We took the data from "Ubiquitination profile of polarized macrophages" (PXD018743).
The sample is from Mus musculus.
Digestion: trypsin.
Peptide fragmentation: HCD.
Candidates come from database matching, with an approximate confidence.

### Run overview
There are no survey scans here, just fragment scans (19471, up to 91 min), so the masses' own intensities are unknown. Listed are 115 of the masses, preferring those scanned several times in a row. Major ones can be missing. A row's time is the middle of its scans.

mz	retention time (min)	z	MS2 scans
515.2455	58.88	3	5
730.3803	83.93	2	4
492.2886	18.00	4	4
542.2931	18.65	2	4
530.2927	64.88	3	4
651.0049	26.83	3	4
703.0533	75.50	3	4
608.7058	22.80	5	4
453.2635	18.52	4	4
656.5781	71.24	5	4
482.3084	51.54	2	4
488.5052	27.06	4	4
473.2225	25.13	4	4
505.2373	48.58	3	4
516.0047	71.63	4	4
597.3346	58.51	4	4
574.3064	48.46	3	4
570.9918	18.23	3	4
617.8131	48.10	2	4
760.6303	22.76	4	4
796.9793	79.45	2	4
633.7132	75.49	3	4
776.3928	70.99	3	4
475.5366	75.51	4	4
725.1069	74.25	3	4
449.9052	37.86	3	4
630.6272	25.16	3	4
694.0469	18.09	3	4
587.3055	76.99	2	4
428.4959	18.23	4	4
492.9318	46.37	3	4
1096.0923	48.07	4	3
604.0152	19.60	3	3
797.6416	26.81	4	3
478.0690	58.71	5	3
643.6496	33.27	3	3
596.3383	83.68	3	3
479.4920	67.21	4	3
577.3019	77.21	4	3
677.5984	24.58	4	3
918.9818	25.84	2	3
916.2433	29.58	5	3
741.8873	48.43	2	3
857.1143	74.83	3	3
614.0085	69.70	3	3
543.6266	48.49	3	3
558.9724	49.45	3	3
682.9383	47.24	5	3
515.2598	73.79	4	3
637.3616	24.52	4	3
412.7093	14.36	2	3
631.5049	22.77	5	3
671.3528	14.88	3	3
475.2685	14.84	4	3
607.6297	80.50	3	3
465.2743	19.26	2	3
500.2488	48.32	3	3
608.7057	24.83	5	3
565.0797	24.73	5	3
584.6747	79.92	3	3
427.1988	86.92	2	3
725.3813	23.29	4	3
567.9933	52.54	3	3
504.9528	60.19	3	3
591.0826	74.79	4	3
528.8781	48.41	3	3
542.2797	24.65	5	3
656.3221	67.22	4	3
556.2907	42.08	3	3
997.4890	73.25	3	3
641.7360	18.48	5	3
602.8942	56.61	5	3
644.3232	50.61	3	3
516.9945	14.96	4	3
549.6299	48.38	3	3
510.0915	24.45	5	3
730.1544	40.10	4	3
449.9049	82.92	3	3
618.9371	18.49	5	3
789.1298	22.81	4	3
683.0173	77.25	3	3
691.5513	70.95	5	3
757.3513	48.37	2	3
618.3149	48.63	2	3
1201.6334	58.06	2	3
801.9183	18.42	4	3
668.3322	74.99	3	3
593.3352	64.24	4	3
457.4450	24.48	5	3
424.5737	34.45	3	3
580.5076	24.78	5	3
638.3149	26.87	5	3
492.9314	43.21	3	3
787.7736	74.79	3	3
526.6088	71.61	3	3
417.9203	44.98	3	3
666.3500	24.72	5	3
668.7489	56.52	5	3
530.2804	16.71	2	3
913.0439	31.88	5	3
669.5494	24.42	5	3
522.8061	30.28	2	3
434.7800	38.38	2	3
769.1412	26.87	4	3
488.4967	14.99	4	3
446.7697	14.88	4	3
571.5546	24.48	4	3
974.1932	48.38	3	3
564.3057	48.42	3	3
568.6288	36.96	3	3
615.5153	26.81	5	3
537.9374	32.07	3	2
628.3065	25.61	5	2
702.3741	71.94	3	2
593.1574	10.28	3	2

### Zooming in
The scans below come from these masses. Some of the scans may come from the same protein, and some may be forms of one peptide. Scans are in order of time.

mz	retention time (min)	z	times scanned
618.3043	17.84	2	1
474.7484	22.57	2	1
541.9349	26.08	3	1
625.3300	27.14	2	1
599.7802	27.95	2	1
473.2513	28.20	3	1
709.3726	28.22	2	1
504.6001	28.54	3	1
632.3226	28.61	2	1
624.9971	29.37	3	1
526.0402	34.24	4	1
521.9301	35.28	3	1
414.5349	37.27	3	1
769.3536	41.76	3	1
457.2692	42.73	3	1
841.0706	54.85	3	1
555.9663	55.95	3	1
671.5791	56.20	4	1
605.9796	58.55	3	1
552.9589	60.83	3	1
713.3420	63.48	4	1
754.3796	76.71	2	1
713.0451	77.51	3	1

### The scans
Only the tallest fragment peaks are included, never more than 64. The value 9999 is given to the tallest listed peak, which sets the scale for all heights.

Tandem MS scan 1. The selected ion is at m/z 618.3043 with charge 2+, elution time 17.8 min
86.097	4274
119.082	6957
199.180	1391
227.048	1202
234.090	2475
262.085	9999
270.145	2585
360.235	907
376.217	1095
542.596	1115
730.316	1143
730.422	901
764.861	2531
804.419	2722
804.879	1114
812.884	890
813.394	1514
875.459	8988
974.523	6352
Matched peaks:
234.09 → a2
262.09 → b2
376.22 → y3
804.42 → y6
875.46 → y7
974.52 → y8
Putative peptide: TC[Carbamidomethyl]VADAK[GG]TQK
Confidence: strong
Close rivals: n/a

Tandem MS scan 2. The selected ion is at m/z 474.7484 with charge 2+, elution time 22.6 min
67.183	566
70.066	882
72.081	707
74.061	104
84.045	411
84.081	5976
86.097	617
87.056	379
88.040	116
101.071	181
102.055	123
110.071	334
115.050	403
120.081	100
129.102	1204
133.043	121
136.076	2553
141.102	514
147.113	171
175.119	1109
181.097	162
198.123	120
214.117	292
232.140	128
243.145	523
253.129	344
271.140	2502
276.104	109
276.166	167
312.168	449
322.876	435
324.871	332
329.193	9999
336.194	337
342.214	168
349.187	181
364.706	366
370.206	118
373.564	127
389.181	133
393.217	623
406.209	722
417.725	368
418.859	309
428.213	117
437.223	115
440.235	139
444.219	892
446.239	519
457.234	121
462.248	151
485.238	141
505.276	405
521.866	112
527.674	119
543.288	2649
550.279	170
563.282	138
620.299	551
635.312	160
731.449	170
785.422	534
Matched peaks:
70.07 → immonium P
72.08 → immonium V
88.04 → immonium D
136.08 → immonium Y
175.12 → y1
232.14 → y2
312.17 → y3-NH3
329.19 → y3
342.21 → internal-K[GG]V
389.18 → b2-NH3
393.22 → y6 2+
406.21 → b2
444.22 → y4
505.28 → b3
543.29 → y5
620.30 → b4
785.42 → y6
Putative peptide: YK[GG]VDPGR
Confidence: very strong
Close rivals: n/a

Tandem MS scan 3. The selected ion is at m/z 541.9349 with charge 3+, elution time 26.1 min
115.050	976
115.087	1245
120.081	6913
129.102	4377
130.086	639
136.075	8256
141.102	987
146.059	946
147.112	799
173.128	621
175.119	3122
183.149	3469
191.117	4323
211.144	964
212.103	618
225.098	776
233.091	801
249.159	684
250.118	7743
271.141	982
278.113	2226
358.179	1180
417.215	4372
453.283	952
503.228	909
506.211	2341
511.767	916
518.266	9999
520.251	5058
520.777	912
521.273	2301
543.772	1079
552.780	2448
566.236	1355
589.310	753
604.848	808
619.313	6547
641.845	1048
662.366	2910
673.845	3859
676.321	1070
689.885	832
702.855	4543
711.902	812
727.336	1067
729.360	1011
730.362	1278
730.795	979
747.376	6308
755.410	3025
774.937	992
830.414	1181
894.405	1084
Matched peaks:
136.08 → immonium Y
175.12 → y1
183.15 → internal-PI-CO
211.14 → internal-PI
250.12 → a2
278.11 → b2
358.18 → internal-PIM[Oxidation]
417.22 → y4
453.28 → internal-K[GG]PI
503.23 → b3-NH3
518.27 → y5
520.25 → b3
520.78 → y10-CH4SO 2+
543.77 → y10-H2O 2+
552.78 → y10 2+
619.31 → y6
641.85 → y11-CH4SO 2+
673.85 → y11 2+
729.36 → y7-H2O
747.38 → y7
830.41 → y8-CH4SO
894.41 → y8
Putative peptide: NYK[GG]PIM[Oxidation]QTTGNAR
Confidence: very strong
Close rivals: n/a

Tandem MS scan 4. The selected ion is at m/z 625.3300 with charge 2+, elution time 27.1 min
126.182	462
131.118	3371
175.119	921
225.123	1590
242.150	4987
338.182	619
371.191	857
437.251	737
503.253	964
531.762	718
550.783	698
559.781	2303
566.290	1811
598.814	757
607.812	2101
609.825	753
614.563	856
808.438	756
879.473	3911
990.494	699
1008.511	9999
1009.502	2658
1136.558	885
Matched peaks:
175.12 → y1
225.12 → b2-NH3
242.15 → b2
338.18 → y2
371.19 → b3
437.25 → y3
559.78 → y8-H2O 2+
566.29 → y4
808.44 → y5
879.47 → y6
990.49 → y7-H2O
1008.51 → y7
1136.56 → y8
Putative peptide: IQEAK[GG]EVYR
Confidence: very strong
Close rivals: n/a

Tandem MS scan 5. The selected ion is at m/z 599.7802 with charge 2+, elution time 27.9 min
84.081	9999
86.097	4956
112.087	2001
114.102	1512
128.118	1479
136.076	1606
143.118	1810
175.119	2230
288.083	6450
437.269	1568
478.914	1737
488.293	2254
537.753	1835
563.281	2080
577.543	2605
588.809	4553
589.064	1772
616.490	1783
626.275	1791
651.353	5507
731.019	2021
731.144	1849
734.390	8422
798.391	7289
Matched peaks:
86.10 → immonium L/I
112.09 → immonium R-NH3
136.08 → immonium Y
175.12 → y1
288.08 → b3
488.29 → y3
651.35 → y4
734.39 → y5-CH4SO
798.39 → y5
Putative peptide: DDGIM[Oxidation]YAK[GG]R
Confidence: very strong
Close rivals: n/a

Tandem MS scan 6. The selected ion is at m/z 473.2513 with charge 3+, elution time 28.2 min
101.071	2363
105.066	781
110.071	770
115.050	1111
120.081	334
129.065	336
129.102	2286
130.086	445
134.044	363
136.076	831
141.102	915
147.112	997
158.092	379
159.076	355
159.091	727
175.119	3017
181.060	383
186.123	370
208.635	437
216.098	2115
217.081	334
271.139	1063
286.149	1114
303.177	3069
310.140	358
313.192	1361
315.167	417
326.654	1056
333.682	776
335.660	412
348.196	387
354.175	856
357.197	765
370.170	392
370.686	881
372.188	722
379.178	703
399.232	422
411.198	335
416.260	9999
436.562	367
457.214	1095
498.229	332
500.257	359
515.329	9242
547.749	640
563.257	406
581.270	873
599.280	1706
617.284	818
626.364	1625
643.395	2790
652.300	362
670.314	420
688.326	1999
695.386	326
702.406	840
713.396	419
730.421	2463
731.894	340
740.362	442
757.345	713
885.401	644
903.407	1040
Matched peaks:
101.07 → immonium Q
158.09 → y1-NH3
159.08 → internal-AS
175.12 → y1
208.64 → y3 2+
216.10 → internal-SQ
286.15 → y2-NH3
303.18 → y2
315.17 → internal-SQV
335.66 → b6-H2O 2+
354.18 → b2-H2O
357.20 → y6-NH3 2+
372.19 → b2
379.18 → b7-H2O 2+
399.23 → y3-NH3
411.20 → b3-H2O
416.26 → y3
498.23 → b4-H2O
515.33 → y4
599.28 → b5-H2O
617.28 → b5
626.36 → y5-NH3
643.40 → y5
670.31 → b6-H2O
688.33 → b6
713.40 → y6-NH3
730.42 → y6
757.35 → b7-H2O
885.40 → b8-H2O
903.41 → b8
Putative peptide: EK[GG]GSTASQVLQR
Confidence: very strong
Close rivals: n/a

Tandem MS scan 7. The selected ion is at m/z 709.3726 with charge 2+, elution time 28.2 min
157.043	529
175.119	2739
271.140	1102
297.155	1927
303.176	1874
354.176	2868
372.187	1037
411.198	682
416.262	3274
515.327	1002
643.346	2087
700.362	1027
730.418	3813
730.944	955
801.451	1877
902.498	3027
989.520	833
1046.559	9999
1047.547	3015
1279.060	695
The same neutral mass as scan 6, in a different charge state and at about the same time. Recurring here: that scan's b2, y1, y2, y3, y4 and y6.
Matched peaks:
175.12 → y1
303.18 → y2
354.18 → b2-H2O
372.19 → b2
411.20 → b3-H2O
416.26 → y3
515.33 → y4
700.36 → parent-H2O 2+
730.42 → y6
801.45 → y7
902.50 → y8
989.52 → y9
1046.56 → y10
Putative peptide: EK[GG]GSTASQVLQR
Confidence: very strong
Close rivals: n/a

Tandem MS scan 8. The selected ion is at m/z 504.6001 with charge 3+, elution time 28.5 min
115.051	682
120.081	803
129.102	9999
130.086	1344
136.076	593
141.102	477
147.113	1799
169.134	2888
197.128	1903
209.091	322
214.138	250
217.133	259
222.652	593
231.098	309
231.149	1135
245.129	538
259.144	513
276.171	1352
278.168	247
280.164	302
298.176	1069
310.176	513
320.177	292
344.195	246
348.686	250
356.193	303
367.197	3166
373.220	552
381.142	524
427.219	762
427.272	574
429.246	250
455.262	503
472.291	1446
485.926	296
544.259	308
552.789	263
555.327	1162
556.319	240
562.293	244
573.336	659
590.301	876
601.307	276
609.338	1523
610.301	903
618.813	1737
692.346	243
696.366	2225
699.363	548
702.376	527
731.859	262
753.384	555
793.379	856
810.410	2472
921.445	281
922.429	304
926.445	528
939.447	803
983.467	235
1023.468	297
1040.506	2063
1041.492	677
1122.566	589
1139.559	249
Matched peaks:
120.08 → immonium F
129.10 → y1-H2O
130.09 → y1-NH3
136.08 → immonium Y
147.11 → y1
169.13 → internal-PV-CO
197.13 → internal-PV
217.13 → internal-FP-CO
231.10 → internal-TE
245.13 → internal-FP
259.14 → b2-NH3
276.17 → b2
278.17 → b5-H2O 2+
280.16 → internal-PVT-H2O
298.18 → internal-PVT
310.18 → y2
344.20 → internal-FPV
348.69 → y5 2+
356.19 → b3-NH3
367.20 → y3
373.22 → b3
427.22 → internal-PVTE
455.26 → b4-NH3
472.29 → b4
555.33 → b5-H2O
556.32 → b5-NH3
573.34 → b5
609.34 → y4
610.30 → y10-NH3 2+
618.81 → y10 2+
692.35 → y11 2+
696.37 → y5
702.38 → b6
793.38 → y6-NH3
810.41 → y6
921.45 → y7-H2O
922.43 → y7-NH3
939.45 → y7
1023.47 → y8-NH3
1040.51 → y8
1139.56 → y9
Putative peptide: KFPVTENSK[GG]GYK
Confidence: very strong
Close rivals: n/a

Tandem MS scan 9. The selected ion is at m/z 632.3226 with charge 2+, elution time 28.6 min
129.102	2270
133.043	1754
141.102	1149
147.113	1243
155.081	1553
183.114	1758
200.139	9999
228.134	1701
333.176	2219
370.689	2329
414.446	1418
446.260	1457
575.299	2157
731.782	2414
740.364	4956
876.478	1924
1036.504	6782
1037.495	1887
Matched peaks:
129.10 → y1-H2O
133.04 → immonium C(cam)
147.11 → y1
200.14 → a2
228.13 → b2
333.18 → y3
446.26 → y4
575.30 → y9 2+
876.48 → y7
1036.50 → y8
Putative peptide: NLC[Carbamidomethyl]SK[GG]TIGEK
Confidence: very strong
Close rivals: n/a

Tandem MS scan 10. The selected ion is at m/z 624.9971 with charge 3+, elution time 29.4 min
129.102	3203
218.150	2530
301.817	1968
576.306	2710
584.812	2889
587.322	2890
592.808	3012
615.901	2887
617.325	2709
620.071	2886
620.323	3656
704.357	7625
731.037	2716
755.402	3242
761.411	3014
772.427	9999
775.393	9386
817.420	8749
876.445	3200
Matched peaks:
129.10 → y1-H2O
218.15 → y2
576.31 → b9-H2O 2+
617.33 → y6
620.32 → b10-NH3 2+
704.36 → y7
755.40 → b6
775.39 → y8
876.45 → y9
Putative peptide: RIEELNK[GG]TASGNVEAK
Confidence: strong
Close rivals: n/a

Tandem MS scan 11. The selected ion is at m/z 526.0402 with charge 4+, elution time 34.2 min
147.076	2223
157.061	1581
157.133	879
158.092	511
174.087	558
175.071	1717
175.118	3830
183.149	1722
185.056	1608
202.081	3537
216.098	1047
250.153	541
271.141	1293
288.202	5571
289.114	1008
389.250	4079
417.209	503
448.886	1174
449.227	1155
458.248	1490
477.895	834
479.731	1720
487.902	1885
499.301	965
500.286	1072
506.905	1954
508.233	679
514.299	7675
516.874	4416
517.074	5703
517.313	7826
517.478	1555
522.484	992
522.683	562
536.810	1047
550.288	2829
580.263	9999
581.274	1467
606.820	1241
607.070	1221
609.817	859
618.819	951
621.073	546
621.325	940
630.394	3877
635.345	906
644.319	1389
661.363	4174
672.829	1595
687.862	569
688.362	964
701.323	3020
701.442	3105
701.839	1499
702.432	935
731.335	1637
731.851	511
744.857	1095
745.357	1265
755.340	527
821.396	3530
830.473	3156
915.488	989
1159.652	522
Matched peaks:
183.15 → a2
458.25 → y7 2+
550.29 → y9 2+
609.82 → y10-H2O 2+
618.82 → y10 2+
621.33 → b5-H2O
915.49 → y7
Putative peptide: PLAK[GG]DLLHPSPEEEKRK
Confidence: weak
Close rivals: n/a

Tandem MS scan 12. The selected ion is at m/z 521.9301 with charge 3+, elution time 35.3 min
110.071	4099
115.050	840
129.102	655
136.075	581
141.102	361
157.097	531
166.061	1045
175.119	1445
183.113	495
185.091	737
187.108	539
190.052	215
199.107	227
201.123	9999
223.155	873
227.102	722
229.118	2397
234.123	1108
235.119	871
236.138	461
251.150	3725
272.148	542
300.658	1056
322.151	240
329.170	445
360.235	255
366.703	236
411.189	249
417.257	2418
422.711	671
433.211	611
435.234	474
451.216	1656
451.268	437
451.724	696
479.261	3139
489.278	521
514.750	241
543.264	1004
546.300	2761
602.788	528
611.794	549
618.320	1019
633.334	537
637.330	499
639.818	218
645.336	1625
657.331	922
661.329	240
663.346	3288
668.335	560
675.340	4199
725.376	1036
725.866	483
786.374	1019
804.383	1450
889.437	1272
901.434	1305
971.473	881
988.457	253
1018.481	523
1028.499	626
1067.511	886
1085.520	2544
Matched peaks:
110.07 → immonium H
157.10 → internal-PS-CO
175.12 → y1
185.09 → internal-PS
199.11 → internal-PE-CO
201.12 → a2
223.16 → internal-LH-CO
227.10 → internal-PE
229.12 → b2
235.12 → internal-HP
251.15 → internal-LH
322.15 → internal-HPS
329.17 → y4-H2O 2+
411.19 → internal-PSPE
417.26 → y2
435.23 → internal-LHPS
451.22 → y6 2+
451.27 → a4
479.26 → b4
543.26 → y8 2+
546.30 → y3
602.79 → y9-H2O 2+
611.79 → y9 2+
645.34 → b6-H2O
657.33 → y4-H2O
663.35 → b6
668.34 → y10 2+
675.34 → y4
786.37 → y5-H2O
804.38 → y5
889.44 → b8
901.43 → y6
988.46 → y7
1018.48 → b9
1067.51 → y8-H2O
1085.52 → y8
Putative peptide: DLLHPSPEEEK[GG]R
Confidence: very strong
Close rivals: n/a

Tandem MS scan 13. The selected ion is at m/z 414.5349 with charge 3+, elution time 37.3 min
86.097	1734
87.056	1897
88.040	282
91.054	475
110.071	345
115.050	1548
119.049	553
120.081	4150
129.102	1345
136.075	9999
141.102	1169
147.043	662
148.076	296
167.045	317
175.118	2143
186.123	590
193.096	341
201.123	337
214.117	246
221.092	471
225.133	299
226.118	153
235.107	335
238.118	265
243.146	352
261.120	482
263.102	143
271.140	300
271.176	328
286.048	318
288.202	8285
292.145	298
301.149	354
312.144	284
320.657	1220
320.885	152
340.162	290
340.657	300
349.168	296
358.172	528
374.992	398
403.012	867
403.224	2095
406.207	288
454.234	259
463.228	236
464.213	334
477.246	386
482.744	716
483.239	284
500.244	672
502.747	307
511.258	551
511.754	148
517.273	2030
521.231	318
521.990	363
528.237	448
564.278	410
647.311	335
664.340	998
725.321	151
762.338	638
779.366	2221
Matched peaks:
86.10 → immonium L/I
87.06 → immonium N
88.04 → immonium D
120.08 → immonium F
136.08 → immonium Y
175.12 → y1
193.10 → a2
221.09 → b2
235.11 → internal-DF-CO
263.10 → internal-DF
271.18 → y2-NH3
288.20 → y2
358.17 → internal-K[GG]D
403.22 → y3
463.23 → b3
500.24 → y4-NH3
502.75 → y7-NH3 2+
511.26 → y7 2+
517.27 → y4
647.31 → y5-NH3
664.34 → y5
725.32 → b5
762.34 → y6-NH3
779.37 → y6
Putative peptide: YGK[GG]DFNDIR
Confidence: very strong
Close rivals: n/a

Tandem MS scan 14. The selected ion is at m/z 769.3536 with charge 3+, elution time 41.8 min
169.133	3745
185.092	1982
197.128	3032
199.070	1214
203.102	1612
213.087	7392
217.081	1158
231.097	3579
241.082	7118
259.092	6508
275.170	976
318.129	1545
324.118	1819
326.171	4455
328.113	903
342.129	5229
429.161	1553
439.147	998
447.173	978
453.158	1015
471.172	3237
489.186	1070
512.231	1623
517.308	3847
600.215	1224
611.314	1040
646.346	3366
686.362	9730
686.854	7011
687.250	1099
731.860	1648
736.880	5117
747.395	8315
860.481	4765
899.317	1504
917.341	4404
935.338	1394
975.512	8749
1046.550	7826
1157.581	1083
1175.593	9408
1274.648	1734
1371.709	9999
Matched peaks:
169.13 → internal-PV-CO
197.13 → internal-PV
199.07 → internal-ES-H2O
203.10 → a2
213.09 → b2-H2O
217.08 → internal-ES
231.10 → b2
241.08 → internal-EE-H2O
259.09 → internal-EE
275.17 → y2
318.13 → internal-SET
326.17 → internal-PVE
342.13 → b3-H2O
447.17 → internal-ESET
471.17 → b4-H2O
489.19 → b4
512.23 → internal-PVEAD
517.31 → y3
600.22 → b5-H2O
646.35 → y4
686.36 → y11 2+
687.25 → b6-H2O
736.88 → y12 2+
747.40 → y5
860.48 → y6
917.34 → b8-H2O
935.34 → b8
975.51 → y7
1046.55 → y8
1157.58 → y9-H2O
1175.59 → y9
1274.65 → y10
1371.71 → y11
Putative peptide: ETEEESETPVEADLTEK[GG]QK
Confidence: very strong
Close rivals: n/a

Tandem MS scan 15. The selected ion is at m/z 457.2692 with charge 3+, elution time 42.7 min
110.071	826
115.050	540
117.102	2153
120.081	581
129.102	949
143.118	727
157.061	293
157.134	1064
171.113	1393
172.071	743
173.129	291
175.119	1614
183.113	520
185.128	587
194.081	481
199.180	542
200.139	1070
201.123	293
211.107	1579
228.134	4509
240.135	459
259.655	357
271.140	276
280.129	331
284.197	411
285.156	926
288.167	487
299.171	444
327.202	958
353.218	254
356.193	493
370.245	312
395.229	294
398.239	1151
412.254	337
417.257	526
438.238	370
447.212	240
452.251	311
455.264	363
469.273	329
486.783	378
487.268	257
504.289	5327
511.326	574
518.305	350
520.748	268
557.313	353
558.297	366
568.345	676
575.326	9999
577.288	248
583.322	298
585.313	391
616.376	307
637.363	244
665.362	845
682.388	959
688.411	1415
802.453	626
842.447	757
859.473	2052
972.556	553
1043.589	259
Matched peaks:
143.12 → internal-VA-CO
157.13 → internal-AL-CO
171.11 → internal-VA
172.07 → internal-GN
175.12 → y1
185.13 → internal-AL
200.14 → a2
211.11 → b2-NH3
228.13 → b2
284.20 → internal-VAL
285.16 → internal-LGN
288.17 → y4 2+
299.17 → internal-QVA
327.20 → b3
356.19 → internal-ALGN
370.25 → a4
398.24 → b4
412.25 → internal-QVAL
417.26 → y2
486.78 → y8 2+
504.29 → y3
511.33 → b5
557.31 → y4-H2O
558.30 → y4-NH3
568.35 → b6
575.33 → y4
665.36 → b7-NH3
682.39 → b7
688.41 → y5
802.45 → y6
842.45 → y7-NH3
859.47 → y7
972.56 → y8
1043.59 → y9
Putative peptide: VQVALGNIASK[GG]R
Confidence: very strong
Close rivals: n/a

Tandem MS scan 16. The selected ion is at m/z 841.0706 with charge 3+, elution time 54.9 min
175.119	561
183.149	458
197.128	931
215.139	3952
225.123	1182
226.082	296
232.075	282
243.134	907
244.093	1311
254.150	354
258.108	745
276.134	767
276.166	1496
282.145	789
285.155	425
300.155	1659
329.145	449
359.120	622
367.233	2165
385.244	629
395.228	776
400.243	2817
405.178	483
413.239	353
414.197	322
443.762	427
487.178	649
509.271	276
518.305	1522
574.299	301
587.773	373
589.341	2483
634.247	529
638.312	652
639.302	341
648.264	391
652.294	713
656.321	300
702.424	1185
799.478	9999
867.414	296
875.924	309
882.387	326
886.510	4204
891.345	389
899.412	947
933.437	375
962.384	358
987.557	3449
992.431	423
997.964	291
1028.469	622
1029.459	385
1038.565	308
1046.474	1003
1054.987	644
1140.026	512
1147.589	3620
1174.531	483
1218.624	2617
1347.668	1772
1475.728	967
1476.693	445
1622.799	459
Matched peaks:
175.12 → y1
215.14 → a2
225.12 → b2-H2O
226.08 → internal-NE-H2O
232.08 → internal-AC[Carbamidomethyl]
243.13 → b2
244.09 → internal-NE
258.11 → internal-QE
276.13 → internal-QF
276.17 → y2
282.15 → b3-H2O
285.16 → internal-GIN
300.16 → b3
329.15 → internal-QEA
359.12 → internal-NED
385.24 → a4
395.23 → b4-H2O
400.24 → y6 2+
405.18 → internal-FQE
413.24 → b4
414.20 → internal-GINE
443.76 → y7 2+
487.18 → internal-NEDQ
509.27 → b5-H2O
518.31 → y3
574.30 → y9 2+
589.34 → y4
638.31 → b6-H2O
639.30 → b6-NH3
656.32 → b6
702.42 → y5
799.48 → y6
867.41 → y14-NH3 2+
875.92 → y14 2+
882.39 → b8-NH3
886.51 → y7
899.41 → b8
933.44 → y15 2+
987.56 → y8
997.96 → y16 2+
1028.47 → b9-H2O
1029.46 → b9-NH3
1046.47 → b9
1054.99 → y17 2+
1147.59 → y9
1174.53 → b10
1218.62 → y10
1347.67 → y11
1475.73 → y12
1622.80 → y13
Putative peptide: EIGINEDQFQEAC[Carbamidomethyl]TSPLAK[GG]TR
Confidence: very strong
Close rivals: n/a

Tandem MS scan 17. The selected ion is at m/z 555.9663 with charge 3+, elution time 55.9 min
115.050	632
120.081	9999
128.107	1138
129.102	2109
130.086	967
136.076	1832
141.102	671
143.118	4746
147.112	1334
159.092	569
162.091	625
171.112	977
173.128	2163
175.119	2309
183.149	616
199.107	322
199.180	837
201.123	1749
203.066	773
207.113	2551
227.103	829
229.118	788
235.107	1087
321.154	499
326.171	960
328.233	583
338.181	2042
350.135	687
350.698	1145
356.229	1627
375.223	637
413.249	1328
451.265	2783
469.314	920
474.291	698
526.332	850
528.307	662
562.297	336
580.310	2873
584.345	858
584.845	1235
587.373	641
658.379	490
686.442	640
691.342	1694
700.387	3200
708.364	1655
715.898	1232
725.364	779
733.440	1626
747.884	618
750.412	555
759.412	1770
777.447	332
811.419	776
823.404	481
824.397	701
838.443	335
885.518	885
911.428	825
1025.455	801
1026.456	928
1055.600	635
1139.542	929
Matched peaks:
120.08 → immonium F
129.10 → y1-H2O
130.09 → y1-NH3
136.08 → immonium Y
147.11 → y1
326.17 → internal-PEV
350.70 → y6 2+
375.22 → y3
474.29 → y4
700.39 → y6
725.36 → b5
811.42 → y7-NH3
838.44 → b6
Putative peptide: ATK[GG]YFLQPEVLDK
Confidence: very strong
Close rivals: n/a

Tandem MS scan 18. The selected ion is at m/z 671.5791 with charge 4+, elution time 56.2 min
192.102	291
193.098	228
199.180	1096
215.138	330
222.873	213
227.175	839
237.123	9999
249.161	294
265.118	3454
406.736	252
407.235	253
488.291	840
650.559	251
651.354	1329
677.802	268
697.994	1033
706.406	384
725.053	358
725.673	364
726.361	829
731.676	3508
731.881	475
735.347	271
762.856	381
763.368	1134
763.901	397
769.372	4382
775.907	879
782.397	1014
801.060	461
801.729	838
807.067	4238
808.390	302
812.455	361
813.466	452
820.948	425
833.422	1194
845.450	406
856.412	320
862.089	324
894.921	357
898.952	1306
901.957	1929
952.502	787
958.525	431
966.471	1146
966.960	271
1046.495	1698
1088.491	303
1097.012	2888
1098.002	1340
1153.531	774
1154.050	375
Matched peaks:
199.18 → internal-IL-CO
215.14 → internal-LT
227.18 → internal-IL
237.12 → a2
265.12 → b2
488.29 → y3
651.35 → y4
697.99 → y16 3+
731.68 → y17 3+
769.37 → y18 3+
775.91 → y12 2+
782.40 → y5
807.07 → y19 3+
833.42 → y13 2+
894.92 → b15 2+
901.96 → y14 2+
952.50 → y7
966.47 → y15 2+
1046.50 → y16 2+
1088.49 → y17-NH3 2+
1097.01 → y17 2+
Putative peptide: TYILTC[Carbamidomethyl]EHDVLRDDGIMYAK[GG]R
Confidence: very strong
Close rivals: n/a

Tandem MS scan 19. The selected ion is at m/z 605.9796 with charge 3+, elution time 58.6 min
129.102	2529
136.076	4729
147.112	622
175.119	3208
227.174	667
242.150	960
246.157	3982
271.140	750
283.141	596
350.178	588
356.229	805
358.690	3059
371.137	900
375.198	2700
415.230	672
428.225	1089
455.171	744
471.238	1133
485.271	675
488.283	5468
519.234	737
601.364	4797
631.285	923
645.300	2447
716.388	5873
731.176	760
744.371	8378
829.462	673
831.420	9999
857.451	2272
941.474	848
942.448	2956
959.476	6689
Matched peaks:
175.12 → y1
227.17 → internal-LL
242.15 → internal-LQ
246.16 → y2
356.23 → b2
375.20 → y3
471.24 → y8-H2O 2+
485.27 → b3
488.28 → y4
601.36 → y5
631.29 → internal-K[GG]EC[Carbamidomethyl]V
645.30 → b4
716.39 → y6
744.37 → b5
829.46 → a6
831.42 → y7
857.45 → b6
941.47 → y8-H2O
942.45 → y8-NH3
959.48 → y8
Putative peptide: LK[GG]EC[Carbamidomethyl]VLQDDLLEAR
Confidence: very strong
Close rivals: n/a

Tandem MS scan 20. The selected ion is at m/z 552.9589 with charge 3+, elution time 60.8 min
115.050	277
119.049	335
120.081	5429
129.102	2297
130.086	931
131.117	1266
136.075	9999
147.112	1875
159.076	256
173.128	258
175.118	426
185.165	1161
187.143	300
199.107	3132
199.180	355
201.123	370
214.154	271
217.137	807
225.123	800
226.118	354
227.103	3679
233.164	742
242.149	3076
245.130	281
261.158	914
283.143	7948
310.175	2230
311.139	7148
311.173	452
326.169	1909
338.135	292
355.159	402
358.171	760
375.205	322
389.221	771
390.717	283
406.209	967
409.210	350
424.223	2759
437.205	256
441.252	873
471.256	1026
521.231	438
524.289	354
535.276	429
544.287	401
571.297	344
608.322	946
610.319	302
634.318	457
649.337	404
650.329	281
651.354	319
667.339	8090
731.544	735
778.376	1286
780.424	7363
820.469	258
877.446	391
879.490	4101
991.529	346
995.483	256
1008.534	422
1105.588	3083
Matched peaks:
120.08 → immonium F
129.10 → y1-H2O
130.09 → y1-NH3
136.08 → immonium Y
147.11 → y1
199.11 → internal-PE-CO
214.15 → internal-LQ-CO
226.12 → internal-QP
227.10 → internal-PE
233.16 → internal-FL-CO
242.15 → internal-LQ
261.16 → internal-FL
283.14 → a2
310.18 → y2
311.14 → b2
326.17 → internal-PEV
355.16 → internal-QPE
358.17 → internal-DK[GG]
389.22 → internal-FLQ
390.72 → y5 2+
406.21 → b3-H2O
424.22 → b3
471.26 → internal-LDK[GG]
521.23 → internal-DK[GG]Y
544.29 → y8-H2O 2+
608.32 → y9-H2O 2+
634.32 → internal-LDK[GG]Y
649.34 → b5
667.34 → y4
778.38 → b6
780.42 → y5
877.45 → b7
879.49 → y6
1008.53 → y7
1105.59 → y8
Putative peptide: YFLQPEVLDK[GG]YK
Confidence: very strong
Close rivals: n/a

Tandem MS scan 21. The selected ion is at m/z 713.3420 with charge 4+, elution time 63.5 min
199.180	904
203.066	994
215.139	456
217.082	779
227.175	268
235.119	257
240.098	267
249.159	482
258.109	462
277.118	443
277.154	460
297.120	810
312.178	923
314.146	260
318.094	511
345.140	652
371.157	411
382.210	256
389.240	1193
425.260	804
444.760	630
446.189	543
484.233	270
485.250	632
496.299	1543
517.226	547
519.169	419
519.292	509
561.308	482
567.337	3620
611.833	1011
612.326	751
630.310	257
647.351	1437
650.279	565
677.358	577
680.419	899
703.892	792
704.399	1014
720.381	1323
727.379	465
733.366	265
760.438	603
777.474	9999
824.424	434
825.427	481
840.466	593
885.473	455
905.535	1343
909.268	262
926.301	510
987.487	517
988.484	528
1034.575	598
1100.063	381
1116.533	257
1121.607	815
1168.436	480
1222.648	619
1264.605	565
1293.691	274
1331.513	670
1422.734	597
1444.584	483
Matched peaks:
199.18 → internal-LI-CO
203.07 → b2
217.08 → internal-SE
227.18 → internal-LI
240.10 → internal-EQ-H2O
249.16 → internal-YL-CO
258.11 → internal-EQ
277.15 → internal-YL
312.18 → y2
318.09 → b3
345.14 → internal-SEQ
389.24 → y7 2+
425.26 → y3
444.76 → y8-NH3 2+
446.19 → internal-TSEQ
496.30 → y4
519.17 → b5
519.29 → internal-K[GG]YL
561.31 → y10 2+
567.34 → y5
611.83 → y11 2+
647.35 → y12 2+
650.28 → internal-YDEK[GG]
680.42 → y6
703.89 → y13 2+
704.40 → y13 2+ isotope
760.44 → y14 2+
777.47 → y7
905.54 → y8
909.27 → b8-NH3
926.30 → b8
1034.58 → y9
1121.61 → y10
1168.44 → b9
1222.65 → y11
1293.69 → y12
1331.51 → b10
1444.58 → b11
Putative peptide: SDDNSYDEK[GG]YLIATSEQPIAALHR
Confidence: very strong
Close rivals: n/a

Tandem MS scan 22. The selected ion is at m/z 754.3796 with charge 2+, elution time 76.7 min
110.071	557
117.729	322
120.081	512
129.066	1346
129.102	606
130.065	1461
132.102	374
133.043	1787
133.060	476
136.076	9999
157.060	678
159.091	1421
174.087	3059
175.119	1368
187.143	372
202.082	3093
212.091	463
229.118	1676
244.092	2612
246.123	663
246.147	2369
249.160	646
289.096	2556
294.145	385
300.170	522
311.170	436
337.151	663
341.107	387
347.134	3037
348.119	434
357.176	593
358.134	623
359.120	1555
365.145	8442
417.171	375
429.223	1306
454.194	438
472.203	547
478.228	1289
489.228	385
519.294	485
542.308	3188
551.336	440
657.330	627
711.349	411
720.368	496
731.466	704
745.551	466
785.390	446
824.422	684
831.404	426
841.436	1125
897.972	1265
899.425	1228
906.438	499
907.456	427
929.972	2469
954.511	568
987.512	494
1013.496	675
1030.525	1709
Matched peaks:
132.10 → y1
136.08 → immonium Y
159.09 → immonium W
174.09 → a2
202.08 → b2
229.12 → y2-NH3
244.09 → internal-DQ
246.15 → y2
300.17 → internal-WL
337.15 → a3
347.13 → b3-H2O
348.12 → b3-NH3
357.18 → y3-NH3
358.13 → internal-DQN
365.15 → b3
429.22 → internal-K[GG]W
472.20 → y4-NH3
478.23 → b4
489.23 → y4
519.29 → internal-YIK[GG]
542.31 → internal-IK[GG]W
720.37 → b5
906.44 → b6
1013.50 → y7-NH3
1030.53 → y7
Putative peptide: NSYIK[GG]WLDQNL
Confidence: very strong
Close rivals: n/a

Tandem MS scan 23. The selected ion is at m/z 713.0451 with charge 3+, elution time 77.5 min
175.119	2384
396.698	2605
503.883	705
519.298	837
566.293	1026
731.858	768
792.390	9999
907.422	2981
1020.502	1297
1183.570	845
Matched peaks:
175.12 → y1
396.70 → y6 2+
519.30 → internal-IK[GG]Y
566.29 → y4
792.39 → y6
907.42 → y7
1020.50 → y8
1183.57 → y9
Putative peptide: KIEDLIK[GG]YLDPEYIDR
Confidence: weak
Close rivals: K[GG]IEDLIKYLDPEYIDR (very weak)
These differ only in where the modification sits.

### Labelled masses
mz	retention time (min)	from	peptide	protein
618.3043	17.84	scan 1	TC[Carbamidomethyl]VADAK[GG]TQK	Arhgap45
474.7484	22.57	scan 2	YK[GG]VDPGR	Nceh1
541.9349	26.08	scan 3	NYK[GG]PIM[Oxidation]QTTGNAR	Nceh1
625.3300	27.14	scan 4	IQEAK[GG]EVYR	Nampt
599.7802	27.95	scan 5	DDGIM[Oxidation]YAK[GG]R	Nceh1
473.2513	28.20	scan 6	EK[GG]GSTASQVLQR	Slc25a3
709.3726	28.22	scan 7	EK[GG]GSTASQVLQR	Slc25a3
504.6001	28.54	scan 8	KFPVTENSK[GG]GYK	Nampt
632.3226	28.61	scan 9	NLC[Carbamidomethyl]SK[GG]TIGEK	Sars1
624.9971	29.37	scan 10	RIEELNK[GG]TASGNVEAK	Mta3
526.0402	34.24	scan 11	PLAK[GG]DLLHPSPEEEKRK (uncertain)	Rps27, if the peptide is right
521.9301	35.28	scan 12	DLLHPSPEEEK[GG]R	Rps27
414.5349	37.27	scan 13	YGK[GG]DFNDIR	Mta3 (or a close relative)
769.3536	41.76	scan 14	ETEEESETPVEADLTEK[GG]QK	Mta3
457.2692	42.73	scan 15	VQVALGNIASK[GG]R	Dctn3
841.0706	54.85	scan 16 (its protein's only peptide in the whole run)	EIGINEDQFQEAC[Carbamidomethyl]TSPLAK[GG]TR	Cfap36 (rests on one peptide)
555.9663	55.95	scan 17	ATK[GG]YFLQPEVLDK	Nceh1
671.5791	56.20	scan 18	TYILTC[Carbamidomethyl]EHDVLRDDGIMYAK[GG]R	Nceh1
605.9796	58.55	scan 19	LK[GG]EC[Carbamidomethyl]VLQDDLLEAR	Arhgap45
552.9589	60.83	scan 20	YFLQPEVLDK[GG]YK	Nceh1
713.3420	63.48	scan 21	SDDNSYDEK[GG]YLIATSEQPIAALHR	Sars1
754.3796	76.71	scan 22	NSYIK[GG]WLDQNL	Nceh1
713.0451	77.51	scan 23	KIEDLIK[GG]YLDPEYIDR (site uncertain)	Dctn3

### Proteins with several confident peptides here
- Scans 1 and 19: 2 peptides of Rho GTPase-activating protein 45 (Arhgap45, Q3TBD2). These scans cover residues 132-145 and 467-476 of its 1116 residues.
- Scans 2, 3, 5, 17, 18, 20 and 22: 7 peptides of Neutral cholesterol ester hydrolase 1 (Nceh1, Q8BLF1). These scans cover residues 165-184, 299-311, 340-360 and 398-408 of its 408 residues.
- Scans 4 and 8: 2 peptides of Nicotinamide phosphoribosyltransferase (Nampt, Q99KQ4). These scans cover residues 80-88 and 331-342 of its 491 residues.
- Scans 9 and 21: 2 peptides of Serine--tRNA ligase, cytoplasmic (Sars1, P26638). These scans cover residues 58-67 and 258-281 of its 512 residues.
- Scans 10, 13 and 14: 3 peptides of Metastasis-associated protein MTA3 (Mta3, Q924K8). These scans cover residues 26-41, 65-83 and 285-293 of its 591 residues. 1 of the peptides could also come from a close relative.
- Scans 15 and 23: 2 peptides of Dynactin subunit 3 (Dctn3, Q9Z0Y1). These scans cover residues 40-51 and 60-75 of its 186 residues.